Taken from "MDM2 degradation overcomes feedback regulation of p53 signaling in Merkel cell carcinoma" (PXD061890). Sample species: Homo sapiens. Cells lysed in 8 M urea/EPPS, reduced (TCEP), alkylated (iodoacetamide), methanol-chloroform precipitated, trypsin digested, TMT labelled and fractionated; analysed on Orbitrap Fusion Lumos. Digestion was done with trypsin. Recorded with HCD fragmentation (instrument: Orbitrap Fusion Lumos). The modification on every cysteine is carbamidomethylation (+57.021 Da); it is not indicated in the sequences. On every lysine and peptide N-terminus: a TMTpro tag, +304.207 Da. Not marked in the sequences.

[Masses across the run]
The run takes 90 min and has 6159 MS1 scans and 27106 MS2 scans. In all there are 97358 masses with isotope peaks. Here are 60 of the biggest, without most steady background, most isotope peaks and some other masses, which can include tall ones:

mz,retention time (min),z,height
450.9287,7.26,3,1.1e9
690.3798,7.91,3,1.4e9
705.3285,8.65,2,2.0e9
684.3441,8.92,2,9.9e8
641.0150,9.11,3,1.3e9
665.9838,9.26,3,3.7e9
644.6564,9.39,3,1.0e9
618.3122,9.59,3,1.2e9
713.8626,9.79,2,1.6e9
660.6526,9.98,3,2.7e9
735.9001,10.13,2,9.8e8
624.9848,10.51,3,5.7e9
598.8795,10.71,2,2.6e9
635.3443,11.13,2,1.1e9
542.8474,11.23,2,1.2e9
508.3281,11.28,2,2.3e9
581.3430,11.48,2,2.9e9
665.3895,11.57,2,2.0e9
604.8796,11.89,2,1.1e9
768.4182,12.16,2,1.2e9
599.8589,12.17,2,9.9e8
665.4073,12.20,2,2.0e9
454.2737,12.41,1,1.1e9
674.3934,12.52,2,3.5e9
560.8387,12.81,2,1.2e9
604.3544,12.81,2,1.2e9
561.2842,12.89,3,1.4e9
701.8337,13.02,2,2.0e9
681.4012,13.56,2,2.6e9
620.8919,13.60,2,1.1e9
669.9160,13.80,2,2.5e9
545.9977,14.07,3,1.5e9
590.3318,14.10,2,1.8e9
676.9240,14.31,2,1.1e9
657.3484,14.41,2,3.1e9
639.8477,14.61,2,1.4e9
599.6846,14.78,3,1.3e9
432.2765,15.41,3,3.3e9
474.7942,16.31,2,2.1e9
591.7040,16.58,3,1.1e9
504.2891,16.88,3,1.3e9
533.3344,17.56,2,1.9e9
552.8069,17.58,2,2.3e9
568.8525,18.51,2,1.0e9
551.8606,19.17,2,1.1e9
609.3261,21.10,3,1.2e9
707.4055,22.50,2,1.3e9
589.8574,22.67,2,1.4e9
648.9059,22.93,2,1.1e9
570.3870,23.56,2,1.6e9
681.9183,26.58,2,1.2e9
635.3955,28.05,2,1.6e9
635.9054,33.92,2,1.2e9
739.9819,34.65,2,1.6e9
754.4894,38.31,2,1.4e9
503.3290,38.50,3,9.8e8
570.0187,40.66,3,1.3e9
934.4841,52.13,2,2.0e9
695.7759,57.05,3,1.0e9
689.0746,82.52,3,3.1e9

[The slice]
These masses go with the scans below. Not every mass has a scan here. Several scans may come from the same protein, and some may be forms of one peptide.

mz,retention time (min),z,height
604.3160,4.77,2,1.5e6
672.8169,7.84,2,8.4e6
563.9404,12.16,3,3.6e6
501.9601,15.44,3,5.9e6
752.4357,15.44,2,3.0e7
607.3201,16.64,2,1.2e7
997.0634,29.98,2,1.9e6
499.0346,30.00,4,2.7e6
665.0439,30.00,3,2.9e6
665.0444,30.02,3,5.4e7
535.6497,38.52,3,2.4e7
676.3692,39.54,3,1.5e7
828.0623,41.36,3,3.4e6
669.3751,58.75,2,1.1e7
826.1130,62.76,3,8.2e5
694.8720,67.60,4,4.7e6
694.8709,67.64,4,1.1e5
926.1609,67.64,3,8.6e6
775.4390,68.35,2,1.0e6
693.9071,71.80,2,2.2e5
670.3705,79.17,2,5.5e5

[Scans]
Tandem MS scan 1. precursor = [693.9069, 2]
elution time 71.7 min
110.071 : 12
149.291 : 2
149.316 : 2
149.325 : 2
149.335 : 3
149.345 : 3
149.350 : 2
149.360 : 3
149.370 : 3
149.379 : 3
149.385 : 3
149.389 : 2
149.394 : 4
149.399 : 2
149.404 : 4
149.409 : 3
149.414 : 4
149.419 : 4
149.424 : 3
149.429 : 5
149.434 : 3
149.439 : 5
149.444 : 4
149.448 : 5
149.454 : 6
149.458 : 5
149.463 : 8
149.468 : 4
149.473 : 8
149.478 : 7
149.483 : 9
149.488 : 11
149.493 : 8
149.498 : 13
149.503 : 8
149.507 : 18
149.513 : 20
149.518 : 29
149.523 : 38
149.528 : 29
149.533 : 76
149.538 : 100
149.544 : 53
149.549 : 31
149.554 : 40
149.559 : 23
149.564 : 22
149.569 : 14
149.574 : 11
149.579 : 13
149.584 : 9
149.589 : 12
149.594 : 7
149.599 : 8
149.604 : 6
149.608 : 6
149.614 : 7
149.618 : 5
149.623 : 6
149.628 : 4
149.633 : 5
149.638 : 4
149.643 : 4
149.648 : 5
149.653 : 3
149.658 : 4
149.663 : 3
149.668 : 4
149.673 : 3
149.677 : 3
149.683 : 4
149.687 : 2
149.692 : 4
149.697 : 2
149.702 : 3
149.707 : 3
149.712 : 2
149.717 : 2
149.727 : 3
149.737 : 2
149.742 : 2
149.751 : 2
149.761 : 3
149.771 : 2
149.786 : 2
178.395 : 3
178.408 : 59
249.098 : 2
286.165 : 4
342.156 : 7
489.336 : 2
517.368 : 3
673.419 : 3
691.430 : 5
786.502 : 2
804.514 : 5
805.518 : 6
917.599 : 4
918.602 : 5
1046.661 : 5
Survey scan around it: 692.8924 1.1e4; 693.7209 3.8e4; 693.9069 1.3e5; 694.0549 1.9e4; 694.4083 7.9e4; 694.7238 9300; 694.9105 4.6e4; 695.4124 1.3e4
Peptide call: LATTILQHW, 35%
Source protein: DNA-dependent protein kinase catalytic subunit (PRKDC, P78527), if the peptide is right
Explained peaks: 110.071 [H immonium] | 342.156 [y2] | 489.336 [b2] | 673.419 [b4-H2O] | 691.430 [b4] | 786.502 [b5-H2O] | 804.514 [b5] | 917.599 [b6]

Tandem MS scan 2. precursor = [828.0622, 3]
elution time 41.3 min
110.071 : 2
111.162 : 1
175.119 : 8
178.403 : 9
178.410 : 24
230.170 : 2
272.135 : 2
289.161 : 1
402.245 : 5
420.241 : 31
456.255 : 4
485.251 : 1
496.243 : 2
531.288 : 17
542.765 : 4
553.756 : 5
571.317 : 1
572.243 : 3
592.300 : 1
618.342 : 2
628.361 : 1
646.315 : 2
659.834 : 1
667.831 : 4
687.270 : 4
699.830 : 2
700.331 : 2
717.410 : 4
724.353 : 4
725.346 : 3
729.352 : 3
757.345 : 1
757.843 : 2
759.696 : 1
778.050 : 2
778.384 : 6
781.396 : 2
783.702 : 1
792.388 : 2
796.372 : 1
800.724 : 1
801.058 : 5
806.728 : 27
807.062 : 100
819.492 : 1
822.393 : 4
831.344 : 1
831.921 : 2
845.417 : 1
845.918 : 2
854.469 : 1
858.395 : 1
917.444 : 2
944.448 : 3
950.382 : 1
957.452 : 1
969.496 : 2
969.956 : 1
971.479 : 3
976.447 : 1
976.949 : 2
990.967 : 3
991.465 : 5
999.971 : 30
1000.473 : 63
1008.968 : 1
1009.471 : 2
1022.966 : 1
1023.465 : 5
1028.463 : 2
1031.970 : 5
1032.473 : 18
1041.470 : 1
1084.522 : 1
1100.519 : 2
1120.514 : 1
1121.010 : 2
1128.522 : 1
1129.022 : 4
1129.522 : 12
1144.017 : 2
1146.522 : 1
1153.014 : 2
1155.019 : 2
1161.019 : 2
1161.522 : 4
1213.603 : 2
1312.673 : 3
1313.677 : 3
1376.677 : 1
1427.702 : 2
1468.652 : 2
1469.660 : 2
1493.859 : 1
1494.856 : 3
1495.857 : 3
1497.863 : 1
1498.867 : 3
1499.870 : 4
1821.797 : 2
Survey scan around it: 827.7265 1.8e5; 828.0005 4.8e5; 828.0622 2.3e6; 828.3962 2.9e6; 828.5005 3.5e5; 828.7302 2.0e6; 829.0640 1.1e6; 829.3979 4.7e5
Peptide call: no confident match

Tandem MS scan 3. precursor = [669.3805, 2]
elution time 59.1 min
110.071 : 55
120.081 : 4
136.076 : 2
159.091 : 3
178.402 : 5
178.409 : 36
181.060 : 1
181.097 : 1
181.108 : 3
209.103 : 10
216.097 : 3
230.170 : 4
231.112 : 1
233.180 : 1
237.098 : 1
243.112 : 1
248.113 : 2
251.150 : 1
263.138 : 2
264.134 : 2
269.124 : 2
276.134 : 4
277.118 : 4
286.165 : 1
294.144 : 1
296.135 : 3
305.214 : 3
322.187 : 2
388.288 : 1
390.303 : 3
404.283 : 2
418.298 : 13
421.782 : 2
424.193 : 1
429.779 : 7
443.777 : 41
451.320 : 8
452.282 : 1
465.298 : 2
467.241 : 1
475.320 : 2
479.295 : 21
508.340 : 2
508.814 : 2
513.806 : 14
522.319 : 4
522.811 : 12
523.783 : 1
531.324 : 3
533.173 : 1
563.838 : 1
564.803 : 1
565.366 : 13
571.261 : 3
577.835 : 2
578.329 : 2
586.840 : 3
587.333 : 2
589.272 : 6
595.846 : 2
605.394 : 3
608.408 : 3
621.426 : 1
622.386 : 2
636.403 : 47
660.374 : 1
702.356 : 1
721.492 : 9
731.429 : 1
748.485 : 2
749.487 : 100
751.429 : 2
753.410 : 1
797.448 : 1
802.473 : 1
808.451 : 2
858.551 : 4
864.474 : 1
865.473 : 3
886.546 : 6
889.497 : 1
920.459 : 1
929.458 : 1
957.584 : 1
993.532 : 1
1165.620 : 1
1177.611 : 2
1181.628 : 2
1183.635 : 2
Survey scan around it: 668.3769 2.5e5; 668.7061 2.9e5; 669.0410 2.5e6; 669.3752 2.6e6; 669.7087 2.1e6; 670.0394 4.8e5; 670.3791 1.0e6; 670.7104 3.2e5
Peptide call: LFALHASQF, 99%
Source protein: DNA-dependent protein kinase catalytic subunit (PRKDC, P78527)
Explained peaks: 110.071 [H immonium] | 120.081 [F immonium] | 181.108 [int HA-CO] | 209.103 [int HA] | 216.097 [int SQ] | 251.150 [int LH] | 276.134 [y2-H2O] | 277.118 [y2-NH3] | 294.144 [y2] | 296.135 [int HAS] | 305.214 [cleaved tag] | 322.187 [int ALH] | 390.303 [a1] | 418.298 [b1] | 424.193 [int HASQ] | 443.777 [b5++] | 479.295 [b6++] | 513.806 [b7-H2O++] | 522.811 [b7++] | 565.366 [b2] | 571.261 [y5-H2O] | 577.835 [b8-H2O++] | 578.329 [b8-NH3++] | 586.840 [b8++] | 589.272 [y5] | 608.408 [a3] | 636.403 [b3] | 660.374 [precursor-H2O++] | 702.356 [y6] | 721.492 [a4] | 749.487 [b4] | 858.551 [a5] | 886.546 [b5] | 920.459 [y8] | 957.584 [b6]

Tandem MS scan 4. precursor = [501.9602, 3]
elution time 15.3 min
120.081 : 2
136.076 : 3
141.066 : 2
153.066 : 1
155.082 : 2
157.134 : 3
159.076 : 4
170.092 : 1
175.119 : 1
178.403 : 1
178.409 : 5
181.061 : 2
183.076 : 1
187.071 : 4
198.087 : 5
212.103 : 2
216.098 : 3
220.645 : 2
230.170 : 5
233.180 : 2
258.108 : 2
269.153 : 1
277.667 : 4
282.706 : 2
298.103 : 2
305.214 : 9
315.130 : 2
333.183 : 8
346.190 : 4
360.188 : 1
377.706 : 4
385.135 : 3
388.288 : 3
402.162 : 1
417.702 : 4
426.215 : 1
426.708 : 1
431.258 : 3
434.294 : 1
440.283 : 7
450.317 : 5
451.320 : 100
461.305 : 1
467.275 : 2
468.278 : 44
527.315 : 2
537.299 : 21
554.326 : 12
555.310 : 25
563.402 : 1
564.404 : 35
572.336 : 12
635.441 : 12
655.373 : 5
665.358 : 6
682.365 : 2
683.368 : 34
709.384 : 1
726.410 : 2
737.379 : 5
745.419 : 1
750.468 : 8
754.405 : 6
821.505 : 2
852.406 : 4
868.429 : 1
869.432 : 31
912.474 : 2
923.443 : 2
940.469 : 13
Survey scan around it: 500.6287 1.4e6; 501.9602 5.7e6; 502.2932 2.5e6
Peptide call: YSQADALK, 99%
Source protein: Histone-lysine N-methyltransferase EZH2 (EZH2, Q15910) (or a close relative)
Explained peaks: 136.076 [Y immonium] | 159.076 [int AD-CO] | 187.071 [int AD] | 198.087 [int SQ-H2O] | 216.098 [int SQ] | 258.108 [int ADA] | 282.706 [y2++] | 305.214 [cleaved tag] | 315.130 [int QAD] | 402.162 [int SQAD] | 434.294 [y1-NH3] | 440.283 [a1] | 451.320 [y1] | 468.278 [b1] | 527.315 [a2] | 537.299 [b2-H2O] | 555.310 [b2] | 564.404 [y2] | 635.441 [y3] | 655.373 [a3] | 665.358 [b3-H2O] | 683.368 [b3] | 726.410 [a4] | 737.379 [b4-NH3] | 750.468 [y4] | 754.405 [b4] | 821.505 [y5] | 852.406 [b5-NH3] | 869.432 [b5] | 912.474 [a6] | 923.443 [b6-NH3] | 940.469 [b6]

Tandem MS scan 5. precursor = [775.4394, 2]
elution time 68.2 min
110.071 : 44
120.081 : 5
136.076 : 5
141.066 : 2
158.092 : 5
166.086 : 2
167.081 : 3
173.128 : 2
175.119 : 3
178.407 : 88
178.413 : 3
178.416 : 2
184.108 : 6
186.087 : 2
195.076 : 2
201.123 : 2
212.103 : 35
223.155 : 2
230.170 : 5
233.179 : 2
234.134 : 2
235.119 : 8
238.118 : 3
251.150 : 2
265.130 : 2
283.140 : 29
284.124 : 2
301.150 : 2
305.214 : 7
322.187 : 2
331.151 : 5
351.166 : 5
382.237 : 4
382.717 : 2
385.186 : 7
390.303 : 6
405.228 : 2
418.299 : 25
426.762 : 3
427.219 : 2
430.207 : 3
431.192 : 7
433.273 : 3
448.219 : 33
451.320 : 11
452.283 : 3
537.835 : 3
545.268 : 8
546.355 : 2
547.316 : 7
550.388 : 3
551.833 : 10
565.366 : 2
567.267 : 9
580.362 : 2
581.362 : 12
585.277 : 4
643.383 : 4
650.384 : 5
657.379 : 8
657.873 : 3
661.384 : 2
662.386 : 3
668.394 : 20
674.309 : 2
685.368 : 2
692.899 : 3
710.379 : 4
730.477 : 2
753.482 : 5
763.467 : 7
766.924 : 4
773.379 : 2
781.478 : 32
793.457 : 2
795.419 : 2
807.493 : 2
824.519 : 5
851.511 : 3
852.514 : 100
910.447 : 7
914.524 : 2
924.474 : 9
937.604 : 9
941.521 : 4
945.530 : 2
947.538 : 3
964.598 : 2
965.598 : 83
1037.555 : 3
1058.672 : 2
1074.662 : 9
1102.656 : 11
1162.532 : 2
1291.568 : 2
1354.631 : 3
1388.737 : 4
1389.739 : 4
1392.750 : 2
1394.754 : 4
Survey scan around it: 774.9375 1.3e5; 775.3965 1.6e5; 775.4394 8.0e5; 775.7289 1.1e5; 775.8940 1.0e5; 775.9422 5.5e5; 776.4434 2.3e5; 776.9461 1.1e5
Peptide call: LYSLALHPNAF, 99%
Source protein: DNA-dependent protein kinase catalytic subunit (PRKDC, P78527)
Explained peaks: 110.071 [H immonium] | 120.081 [F immonium] | 136.076 [Y immonium] | 158.092 [int NA-CO] | 166.086 [y1] | 173.128 [int SL-CO] | 184.108 [int PN-CO] | 186.087 [int NA] | 201.123 [int SL] | 212.103 [int PN] | 223.155 [int LH-CO] | 235.119 [int HP] | 251.150 [int LH] | 283.140 [int PNA] | 305.214 [cleaved tag] | 322.187 [int ALH] | 351.166 [y3] | 390.303 [a1] | 418.299 [b1] | 430.207 [y4-H2O] | 431.192 [y4-NH3] | 448.219 [y4] | 551.833 [b7++] | 581.362 [b2] | 585.277 [y5] | 650.384 [b3-H2O] | 657.379 [b9++] | 668.394 [b3] | 692.899 [b10++] | 753.482 [a4] | 763.467 [b4-H2O] | 766.924 [precursor-NH3++] | 781.478 [b4] | 824.519 [a5] | 852.514 [b5] | 937.604 [a6] | 965.598 [b6] | 1074.662 [a7] | 1102.656 [b7]

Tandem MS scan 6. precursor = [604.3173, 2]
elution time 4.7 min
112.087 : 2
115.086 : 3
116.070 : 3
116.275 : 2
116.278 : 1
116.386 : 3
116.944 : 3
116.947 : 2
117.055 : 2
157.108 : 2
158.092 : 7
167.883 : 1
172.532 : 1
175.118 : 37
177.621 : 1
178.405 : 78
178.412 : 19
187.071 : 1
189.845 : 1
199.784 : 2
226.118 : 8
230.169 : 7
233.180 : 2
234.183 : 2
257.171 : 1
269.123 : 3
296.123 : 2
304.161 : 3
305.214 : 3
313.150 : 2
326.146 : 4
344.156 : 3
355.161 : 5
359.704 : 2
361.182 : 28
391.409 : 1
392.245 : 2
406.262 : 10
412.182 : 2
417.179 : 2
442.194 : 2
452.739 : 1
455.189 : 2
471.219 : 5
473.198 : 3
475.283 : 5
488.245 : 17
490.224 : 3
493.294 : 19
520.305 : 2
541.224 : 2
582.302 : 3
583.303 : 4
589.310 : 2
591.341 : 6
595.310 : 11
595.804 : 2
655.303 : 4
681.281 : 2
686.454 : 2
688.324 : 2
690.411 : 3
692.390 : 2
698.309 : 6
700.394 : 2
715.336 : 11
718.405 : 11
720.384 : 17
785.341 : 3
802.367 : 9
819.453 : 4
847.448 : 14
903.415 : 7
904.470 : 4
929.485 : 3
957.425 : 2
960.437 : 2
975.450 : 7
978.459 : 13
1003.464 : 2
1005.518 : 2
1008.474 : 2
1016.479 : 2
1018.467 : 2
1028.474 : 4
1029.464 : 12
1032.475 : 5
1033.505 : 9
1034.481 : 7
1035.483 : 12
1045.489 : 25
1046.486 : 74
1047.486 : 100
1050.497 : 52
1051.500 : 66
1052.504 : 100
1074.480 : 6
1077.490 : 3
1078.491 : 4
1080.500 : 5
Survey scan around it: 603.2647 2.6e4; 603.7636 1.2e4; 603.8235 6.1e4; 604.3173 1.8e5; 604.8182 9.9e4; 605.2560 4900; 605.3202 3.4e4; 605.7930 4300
Peptide call: TSPQEGER, 99%
Source protein: DNA-dependent protein kinase catalytic subunit (PRKDC, P78527)
Explained peaks: 112.087 [R-NH3 immonium] | 157.108 [y1-H2O] | 158.092 [y1-NH3] | 175.118 [y1] | 304.161 [y2] | 305.214 [cleaved tag] | 313.150 [int SPQ] | 344.156 [y3-NH3] | 355.161 [int PQE] | 361.182 [y3] | 406.262 [b1] | 412.182 [int PQEG] | 442.194 [int SPQE] | 473.198 [y4-NH3] | 475.283 [b2-H2O] | 490.224 [y4] | 493.294 [b2] | 541.224 [int PQEGE] | 595.310 [precursor-H2O++] | 595.804 [precursor-NH3++] | 690.411 [a4] | 698.309 [y6-NH3] | 700.394 [b4-H2O] | 715.336 [y6] | 718.405 [b4] | 785.341 [y7-NH3] | 802.367 [y7] | 819.453 [a5] | 847.448 [b5] | 904.470 [b6] | 1005.518 [a7] | 1016.479 [b7-NH3] | 1033.505 [b7]

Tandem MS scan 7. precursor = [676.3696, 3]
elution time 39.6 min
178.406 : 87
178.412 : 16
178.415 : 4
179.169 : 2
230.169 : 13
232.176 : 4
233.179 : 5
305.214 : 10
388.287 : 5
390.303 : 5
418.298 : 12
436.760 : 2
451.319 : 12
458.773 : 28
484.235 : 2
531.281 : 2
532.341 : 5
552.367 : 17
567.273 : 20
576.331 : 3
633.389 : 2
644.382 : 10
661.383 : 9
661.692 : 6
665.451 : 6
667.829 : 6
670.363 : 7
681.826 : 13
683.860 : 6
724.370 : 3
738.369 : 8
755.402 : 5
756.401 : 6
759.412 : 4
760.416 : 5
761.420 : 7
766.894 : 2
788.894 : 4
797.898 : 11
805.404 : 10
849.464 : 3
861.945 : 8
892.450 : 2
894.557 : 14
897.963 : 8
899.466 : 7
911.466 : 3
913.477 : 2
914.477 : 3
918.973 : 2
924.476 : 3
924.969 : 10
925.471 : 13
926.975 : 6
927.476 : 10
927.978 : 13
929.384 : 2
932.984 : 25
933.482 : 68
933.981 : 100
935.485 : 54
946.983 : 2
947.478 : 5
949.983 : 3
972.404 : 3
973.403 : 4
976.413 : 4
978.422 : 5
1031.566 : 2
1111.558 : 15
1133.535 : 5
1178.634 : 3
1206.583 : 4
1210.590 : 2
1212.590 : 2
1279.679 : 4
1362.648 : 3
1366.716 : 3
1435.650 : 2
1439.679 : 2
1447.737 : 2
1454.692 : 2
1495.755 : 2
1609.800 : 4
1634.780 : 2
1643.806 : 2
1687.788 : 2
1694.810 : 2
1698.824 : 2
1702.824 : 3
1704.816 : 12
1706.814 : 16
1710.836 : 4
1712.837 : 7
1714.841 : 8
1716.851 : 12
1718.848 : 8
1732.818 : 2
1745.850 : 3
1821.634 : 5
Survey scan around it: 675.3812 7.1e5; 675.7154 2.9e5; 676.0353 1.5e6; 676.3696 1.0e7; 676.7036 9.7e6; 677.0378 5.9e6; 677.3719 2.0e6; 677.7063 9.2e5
Peptide call: LNESTFDTQITK, carrying a sodium ion in place of a proton (+21.982 Da) at an undetermined site, 40%
Source protein: DNA-dependent protein kinase catalytic subunit (PRKDC, P78527), if the peptide is right
Explained peaks: 305.214 [cleaved tag] | 390.303 [a1] | 418.298 [b1] | 451.319 [y1] | 532.341 [b2] | 552.367 [y2] | 633.389 [a3] | 661.383 [b3] | 665.451 [y3] | 670.363 [precursor-H2O+++] | 683.860 [y9++] | 805.404 [y11++] | 849.464 [b5] | 894.557 [y5] | 1031.566 [y6] | 1133.535 [b7] | 1178.634 [y7] | 1279.679 [y8] | 1362.648 [b9] | 1366.716 [y9] | 1495.755 [y10] | 1609.800 [y11]

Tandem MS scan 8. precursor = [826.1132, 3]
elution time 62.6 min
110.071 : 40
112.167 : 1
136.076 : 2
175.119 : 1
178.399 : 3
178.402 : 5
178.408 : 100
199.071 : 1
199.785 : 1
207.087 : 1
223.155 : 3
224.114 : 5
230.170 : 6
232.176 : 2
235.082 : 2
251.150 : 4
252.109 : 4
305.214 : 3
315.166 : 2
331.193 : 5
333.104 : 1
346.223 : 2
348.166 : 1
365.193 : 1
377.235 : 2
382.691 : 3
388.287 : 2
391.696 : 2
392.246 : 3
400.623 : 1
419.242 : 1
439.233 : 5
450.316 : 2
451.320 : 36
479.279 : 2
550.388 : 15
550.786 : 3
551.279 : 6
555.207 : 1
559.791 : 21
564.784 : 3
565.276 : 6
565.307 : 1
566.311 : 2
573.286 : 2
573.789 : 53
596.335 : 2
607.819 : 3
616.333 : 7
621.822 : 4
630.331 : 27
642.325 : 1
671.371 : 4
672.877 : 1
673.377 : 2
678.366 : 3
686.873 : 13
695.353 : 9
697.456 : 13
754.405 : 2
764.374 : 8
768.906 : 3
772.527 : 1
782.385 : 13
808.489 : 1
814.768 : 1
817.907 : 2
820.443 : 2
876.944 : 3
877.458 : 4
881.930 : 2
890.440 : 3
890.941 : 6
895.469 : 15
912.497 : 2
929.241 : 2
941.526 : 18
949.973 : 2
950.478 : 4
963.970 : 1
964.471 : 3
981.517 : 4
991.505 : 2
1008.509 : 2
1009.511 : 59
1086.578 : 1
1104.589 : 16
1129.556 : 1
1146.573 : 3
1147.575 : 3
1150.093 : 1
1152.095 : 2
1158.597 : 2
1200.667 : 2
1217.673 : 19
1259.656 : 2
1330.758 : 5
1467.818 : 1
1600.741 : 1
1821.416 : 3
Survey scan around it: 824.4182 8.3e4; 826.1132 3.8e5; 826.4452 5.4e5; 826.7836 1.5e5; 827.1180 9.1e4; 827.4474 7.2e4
Peptide call: SSSESLNHLLYDEFVK, 99%
Source protein: DNA-dependent protein kinase catalytic subunit (PRKDC, P78527)
Explained peaks: 110.071 [H immonium] | 136.076 [Y immonium] | 223.155 [int HL-CO] | 224.114 [int NH-CO] | 251.150 [int HL] | 252.109 [int NH] | 305.214 [cleaved tag] | 315.166 [int SLN] | 365.193 [int LNH] | 392.246 [b1] | 451.320 [y1] | 479.279 [b2] | 550.388 [y2] | 555.207 [int YDEF] | 564.784 [b8-H2O++] | 565.276 [b8-NH3++] | 566.311 [b3] | 573.789 [b8++] | 621.822 [b9-NH3++] | 630.331 [b9++] | 678.366 [b10-NH3++] | 686.873 [b10++] | 695.353 [b4] | 697.456 [y3] | 764.374 [b5-H2O] | 782.385 [b5] | 808.489 [y4-H2O] | 820.443 [precursor-NH3+++] | 877.458 [b6-H2O] | 881.930 [b13-NH3++] | 890.440 [b13++] | 895.469 [b6] | 941.526 [y5] | 963.970 [b14++] | 964.471 [b14++ iso1] | 981.517 [a7] | 991.505 [b7-H2O] | 1009.511 [b7] | 1086.578 [y6-H2O] | 1104.589 [y6] | 1146.573 [b8] | 1147.575 [b8 iso1] | 1217.673 [y7] | 1259.656 [b9] | 1330.758 [y8] | 1467.818 [y9]

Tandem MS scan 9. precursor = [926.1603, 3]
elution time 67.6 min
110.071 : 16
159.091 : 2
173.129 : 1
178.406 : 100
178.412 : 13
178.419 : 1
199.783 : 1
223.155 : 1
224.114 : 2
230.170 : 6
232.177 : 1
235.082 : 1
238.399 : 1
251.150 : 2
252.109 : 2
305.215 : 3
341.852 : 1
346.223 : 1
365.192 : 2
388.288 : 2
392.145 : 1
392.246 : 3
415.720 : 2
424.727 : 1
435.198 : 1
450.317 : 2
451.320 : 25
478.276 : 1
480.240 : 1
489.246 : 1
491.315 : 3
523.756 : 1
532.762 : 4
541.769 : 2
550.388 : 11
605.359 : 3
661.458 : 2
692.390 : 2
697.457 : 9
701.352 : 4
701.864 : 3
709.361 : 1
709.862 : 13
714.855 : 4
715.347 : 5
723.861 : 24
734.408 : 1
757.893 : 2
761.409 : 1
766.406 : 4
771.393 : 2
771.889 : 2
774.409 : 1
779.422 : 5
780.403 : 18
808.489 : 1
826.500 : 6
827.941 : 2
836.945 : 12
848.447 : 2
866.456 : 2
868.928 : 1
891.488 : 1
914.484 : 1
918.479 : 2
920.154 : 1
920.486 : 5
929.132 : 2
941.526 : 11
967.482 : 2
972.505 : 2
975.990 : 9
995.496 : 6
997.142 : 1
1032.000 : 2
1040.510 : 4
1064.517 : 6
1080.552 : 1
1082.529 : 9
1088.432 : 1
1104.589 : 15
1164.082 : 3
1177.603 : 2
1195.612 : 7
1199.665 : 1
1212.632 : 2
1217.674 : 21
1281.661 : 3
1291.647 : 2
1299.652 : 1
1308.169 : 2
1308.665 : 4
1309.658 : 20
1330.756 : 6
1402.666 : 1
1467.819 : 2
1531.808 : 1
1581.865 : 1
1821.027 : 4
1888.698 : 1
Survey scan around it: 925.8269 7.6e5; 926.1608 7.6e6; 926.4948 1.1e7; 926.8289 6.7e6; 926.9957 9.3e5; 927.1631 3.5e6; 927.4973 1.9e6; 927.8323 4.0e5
Against scan 8, this peptide measures about 300.14 Da heavier. Recurring here: that scan's y1, y2, y3, y5, y6, y7, y8 and y9. Moved by the same mass: scan 8's b2 to 779.422 (b5 here), b3 to 866.456 (b6 here), b4 to 995.496 (b7 here), b5 to 1082.529 (b8 here), b6 to 1195.612 (b9 here).
Peptide call: SVNSSSESLNHLLYDEFVK, 99%
Source protein: DNA-dependent protein kinase catalytic subunit (PRKDC, P78527)
Explained peaks: 110.071 [H immonium] | 223.155 [int HL-CO] | 224.114 [int NH-CO] | 251.150 [int HL] | 252.109 [int NH] | 305.215 [cleaved tag] | 365.192 [int LNH] | 392.145 [int DEF] | 392.246 [b1] | 451.320 [y1] | 478.276 [int LNHL] | 491.315 [b2] | 550.388 [y2] | 605.359 [b3] | 692.390 [b4] | 697.457 [y3] | 714.855 [b11-H2O++] | 715.347 [b11-NH3++] | 723.861 [b11++] | 734.408 [y9++] | 761.409 [b5-H2O] | 771.393 [b12-H2O++] | 771.889 [b12-NH3++] | 779.422 [b5] | 780.403 [b12++] | 808.489 [y4-H2O] | 826.500 [y4] | 827.941 [b13-H2O++] | 836.945 [b13++] | 848.447 [b6-H2O] | 866.456 [b6] | 891.488 [y12++] | 918.479 [b14++] | 920.154 [precursor-H2O+++] | 920.486 [precursor-NH3+++] | 941.526 [y5] | 967.482 [b15-NH3++] | 975.990 [b15++] | 995.496 [b7] | 1032.000 [b16-NH3++] | 1040.510 [b16++] | 1064.517 [b8-H2O] | 1082.529 [b8] | 1104.589 [y6] | 1177.603 [b9-H2O] | 1195.612 [b9] | 1199.665 [y7-H2O] | 1217.674 [y7] | 1281.661 [a10] | 1291.647 [b10-H2O] | 1309.658 [b10] | 1330.756 [y8] | 1467.819 [y9] | 1581.865 [y10]

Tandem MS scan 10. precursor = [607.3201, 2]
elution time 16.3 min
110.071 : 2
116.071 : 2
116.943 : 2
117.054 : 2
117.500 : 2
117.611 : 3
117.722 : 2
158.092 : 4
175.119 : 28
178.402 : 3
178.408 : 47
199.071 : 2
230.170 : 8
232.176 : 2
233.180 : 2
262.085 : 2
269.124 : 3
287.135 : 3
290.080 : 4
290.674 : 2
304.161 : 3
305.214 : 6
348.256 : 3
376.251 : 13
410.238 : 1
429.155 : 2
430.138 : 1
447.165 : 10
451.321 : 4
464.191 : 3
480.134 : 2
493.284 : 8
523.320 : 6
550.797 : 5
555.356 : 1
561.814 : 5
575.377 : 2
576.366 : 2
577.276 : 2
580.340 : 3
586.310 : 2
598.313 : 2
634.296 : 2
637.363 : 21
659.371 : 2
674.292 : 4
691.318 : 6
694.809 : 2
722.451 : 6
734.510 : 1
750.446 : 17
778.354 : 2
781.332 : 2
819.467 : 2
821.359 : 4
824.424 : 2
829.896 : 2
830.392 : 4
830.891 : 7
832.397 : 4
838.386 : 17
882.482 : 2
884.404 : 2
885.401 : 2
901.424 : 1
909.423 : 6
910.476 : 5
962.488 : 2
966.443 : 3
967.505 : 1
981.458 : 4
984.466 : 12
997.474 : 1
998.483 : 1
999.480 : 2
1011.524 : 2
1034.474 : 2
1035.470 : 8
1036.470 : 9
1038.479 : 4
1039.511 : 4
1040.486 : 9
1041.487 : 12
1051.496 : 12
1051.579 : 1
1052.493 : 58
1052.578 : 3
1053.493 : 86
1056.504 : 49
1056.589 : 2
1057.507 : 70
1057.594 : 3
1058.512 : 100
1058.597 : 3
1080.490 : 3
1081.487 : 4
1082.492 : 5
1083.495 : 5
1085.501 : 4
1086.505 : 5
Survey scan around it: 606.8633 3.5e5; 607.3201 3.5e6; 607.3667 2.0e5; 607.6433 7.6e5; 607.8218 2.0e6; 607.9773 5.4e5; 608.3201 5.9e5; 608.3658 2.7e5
Peptide call: AFGGLCER, 99%
Source protein: DNA-dependent protein kinase catalytic subunit (PRKDC, P78527)
Explained peaks: 158.092 [y1-NH3] | 175.119 [y1] | 287.135 [y2-NH3] | 304.161 [y2] | 305.214 [cleaved tag] | 348.256 [a1] | 376.251 [b1] | 447.165 [y3-NH3] | 464.191 [y3] | 523.320 [b2] | 577.276 [y4] | 580.340 [b3] | 598.313 [precursor-H2O++] | 634.296 [y5] | 637.363 [b4] | 674.292 [y6-NH3] | 691.318 [y6] | 722.451 [a5] | 750.446 [b5] | 821.359 [y7-NH3] | 838.386 [y7] | 882.482 [a6] | 910.476 [b6] | 1011.524 [a7] | 1039.511 [b7]

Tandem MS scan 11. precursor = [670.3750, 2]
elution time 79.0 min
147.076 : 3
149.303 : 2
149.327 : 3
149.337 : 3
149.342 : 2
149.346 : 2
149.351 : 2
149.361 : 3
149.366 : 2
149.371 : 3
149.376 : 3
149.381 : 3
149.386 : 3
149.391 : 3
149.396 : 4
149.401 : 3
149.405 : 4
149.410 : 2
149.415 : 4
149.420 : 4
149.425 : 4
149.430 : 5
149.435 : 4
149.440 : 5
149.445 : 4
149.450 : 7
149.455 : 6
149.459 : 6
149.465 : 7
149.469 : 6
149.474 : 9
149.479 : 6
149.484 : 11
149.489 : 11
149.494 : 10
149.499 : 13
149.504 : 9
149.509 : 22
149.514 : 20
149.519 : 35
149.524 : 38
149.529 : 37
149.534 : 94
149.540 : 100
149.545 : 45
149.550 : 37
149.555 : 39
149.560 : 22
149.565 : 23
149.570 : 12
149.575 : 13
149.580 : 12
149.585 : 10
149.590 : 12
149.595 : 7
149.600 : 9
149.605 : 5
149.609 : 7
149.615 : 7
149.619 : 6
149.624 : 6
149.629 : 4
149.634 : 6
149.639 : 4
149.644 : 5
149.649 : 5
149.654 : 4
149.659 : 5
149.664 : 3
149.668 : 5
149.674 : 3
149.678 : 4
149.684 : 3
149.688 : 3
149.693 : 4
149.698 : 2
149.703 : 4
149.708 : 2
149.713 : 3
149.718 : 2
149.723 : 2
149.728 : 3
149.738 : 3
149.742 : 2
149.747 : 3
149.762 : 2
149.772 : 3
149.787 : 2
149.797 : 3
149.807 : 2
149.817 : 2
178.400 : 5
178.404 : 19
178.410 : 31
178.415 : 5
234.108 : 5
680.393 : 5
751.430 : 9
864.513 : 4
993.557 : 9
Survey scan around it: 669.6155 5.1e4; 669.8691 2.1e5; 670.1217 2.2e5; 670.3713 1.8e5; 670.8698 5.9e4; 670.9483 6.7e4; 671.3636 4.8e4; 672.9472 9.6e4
Peptide call: FLDALELSQ, 45%
Source protein: DNA-dependent protein kinase catalytic subunit (PRKDC, P78527), if the peptide is right
Explained peaks: 147.076 [y1] | 234.108 [y2] | 680.393 [b3] | 751.430 [b4] | 864.513 [b5] | 993.557 [b6]

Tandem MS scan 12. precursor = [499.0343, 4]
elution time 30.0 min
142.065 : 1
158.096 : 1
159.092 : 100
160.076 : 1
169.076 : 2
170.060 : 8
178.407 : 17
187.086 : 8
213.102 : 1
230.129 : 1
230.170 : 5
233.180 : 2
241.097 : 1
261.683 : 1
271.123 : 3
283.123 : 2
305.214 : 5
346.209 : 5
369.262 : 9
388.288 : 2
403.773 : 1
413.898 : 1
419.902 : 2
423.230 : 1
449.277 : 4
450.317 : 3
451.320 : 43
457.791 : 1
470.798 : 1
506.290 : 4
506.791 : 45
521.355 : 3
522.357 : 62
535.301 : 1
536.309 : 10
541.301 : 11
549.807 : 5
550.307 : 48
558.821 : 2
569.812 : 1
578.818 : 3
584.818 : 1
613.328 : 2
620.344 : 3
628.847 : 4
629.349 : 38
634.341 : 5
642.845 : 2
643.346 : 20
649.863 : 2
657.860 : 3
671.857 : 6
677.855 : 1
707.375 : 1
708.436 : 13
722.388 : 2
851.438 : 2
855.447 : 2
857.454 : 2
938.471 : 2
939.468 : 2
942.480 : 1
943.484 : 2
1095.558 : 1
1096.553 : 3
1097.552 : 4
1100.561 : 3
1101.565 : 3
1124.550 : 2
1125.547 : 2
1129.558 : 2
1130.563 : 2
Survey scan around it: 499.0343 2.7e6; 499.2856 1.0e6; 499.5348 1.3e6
Peptide call: KCDSWWAK, 99%
Source protein: DNA-dependent protein kinase catalytic subunit (PRKDC, P78527)
Explained peaks: 159.092 [W immonium] | 261.683 [y2++] | 305.214 [cleaved tag] | 346.209 [y3-NH3++] | 369.262 [b1++] | 449.277 [b2++] | 451.320 [y1] | 506.791 [b3++] | 522.357 [y2] | 541.301 [b4-H2O++] | 550.307 [b4++] | 634.341 [b5-H2O++] | 643.346 [b5++] | 708.436 [y3]

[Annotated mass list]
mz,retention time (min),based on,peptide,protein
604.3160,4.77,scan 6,TSPQEGER,PRKDC
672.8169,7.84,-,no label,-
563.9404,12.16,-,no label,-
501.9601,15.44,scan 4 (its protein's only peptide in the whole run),YSQADALK,EZH2 (or a close relative) (rests on one peptide)
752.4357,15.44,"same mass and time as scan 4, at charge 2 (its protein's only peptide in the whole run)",YSQADALK,EZH2 (or a close relative) (rests on one peptide)
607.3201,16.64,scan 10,AFGGLCER,PRKDC
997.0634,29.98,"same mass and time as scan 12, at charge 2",KCDSWWAK,PRKDC
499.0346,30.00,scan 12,KCDSWWAK,PRKDC
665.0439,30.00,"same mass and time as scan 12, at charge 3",KCDSWWAK,PRKDC
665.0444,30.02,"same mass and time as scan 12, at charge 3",KCDSWWAK,PRKDC
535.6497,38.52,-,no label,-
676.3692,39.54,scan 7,"LNESTFDTQITK and a sodium ion in place of a proton (+21.982 Da), position not fixed by the fragments (only a guess)","PRKDC, if the peptide is right"
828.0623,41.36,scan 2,no label,-
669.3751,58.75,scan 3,LFALHASQF,PRKDC
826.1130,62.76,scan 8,SSSESLNHLLYDEFVK,PRKDC
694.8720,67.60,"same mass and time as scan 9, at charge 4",SVNSSSESLNHLLYDEFVK,PRKDC
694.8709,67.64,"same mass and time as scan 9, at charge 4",SVNSSSESLNHLLYDEFVK,PRKDC
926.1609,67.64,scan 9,SVNSSSESLNHLLYDEFVK,PRKDC
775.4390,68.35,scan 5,LYSLALHPNAF,PRKDC
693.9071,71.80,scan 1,LATTILQHW (only a guess),"PRKDC, if the peptide is right"
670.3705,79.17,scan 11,FLDALELSQ (only a guess),"PRKDC, if the peptide is right"

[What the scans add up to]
- Scans 3, 5, 6, 8, 9, 10 and 12: 7 peptides of DNA-dependent protein kinase catalytic subunit (PRKDC, P78527). These scans cover residues 274-282, 552-570, 1063-1073, 1322-1329, 1520-1527 and 1628-1635 of its 4128 residues. Scans 1, 7 and 11 may belong here too.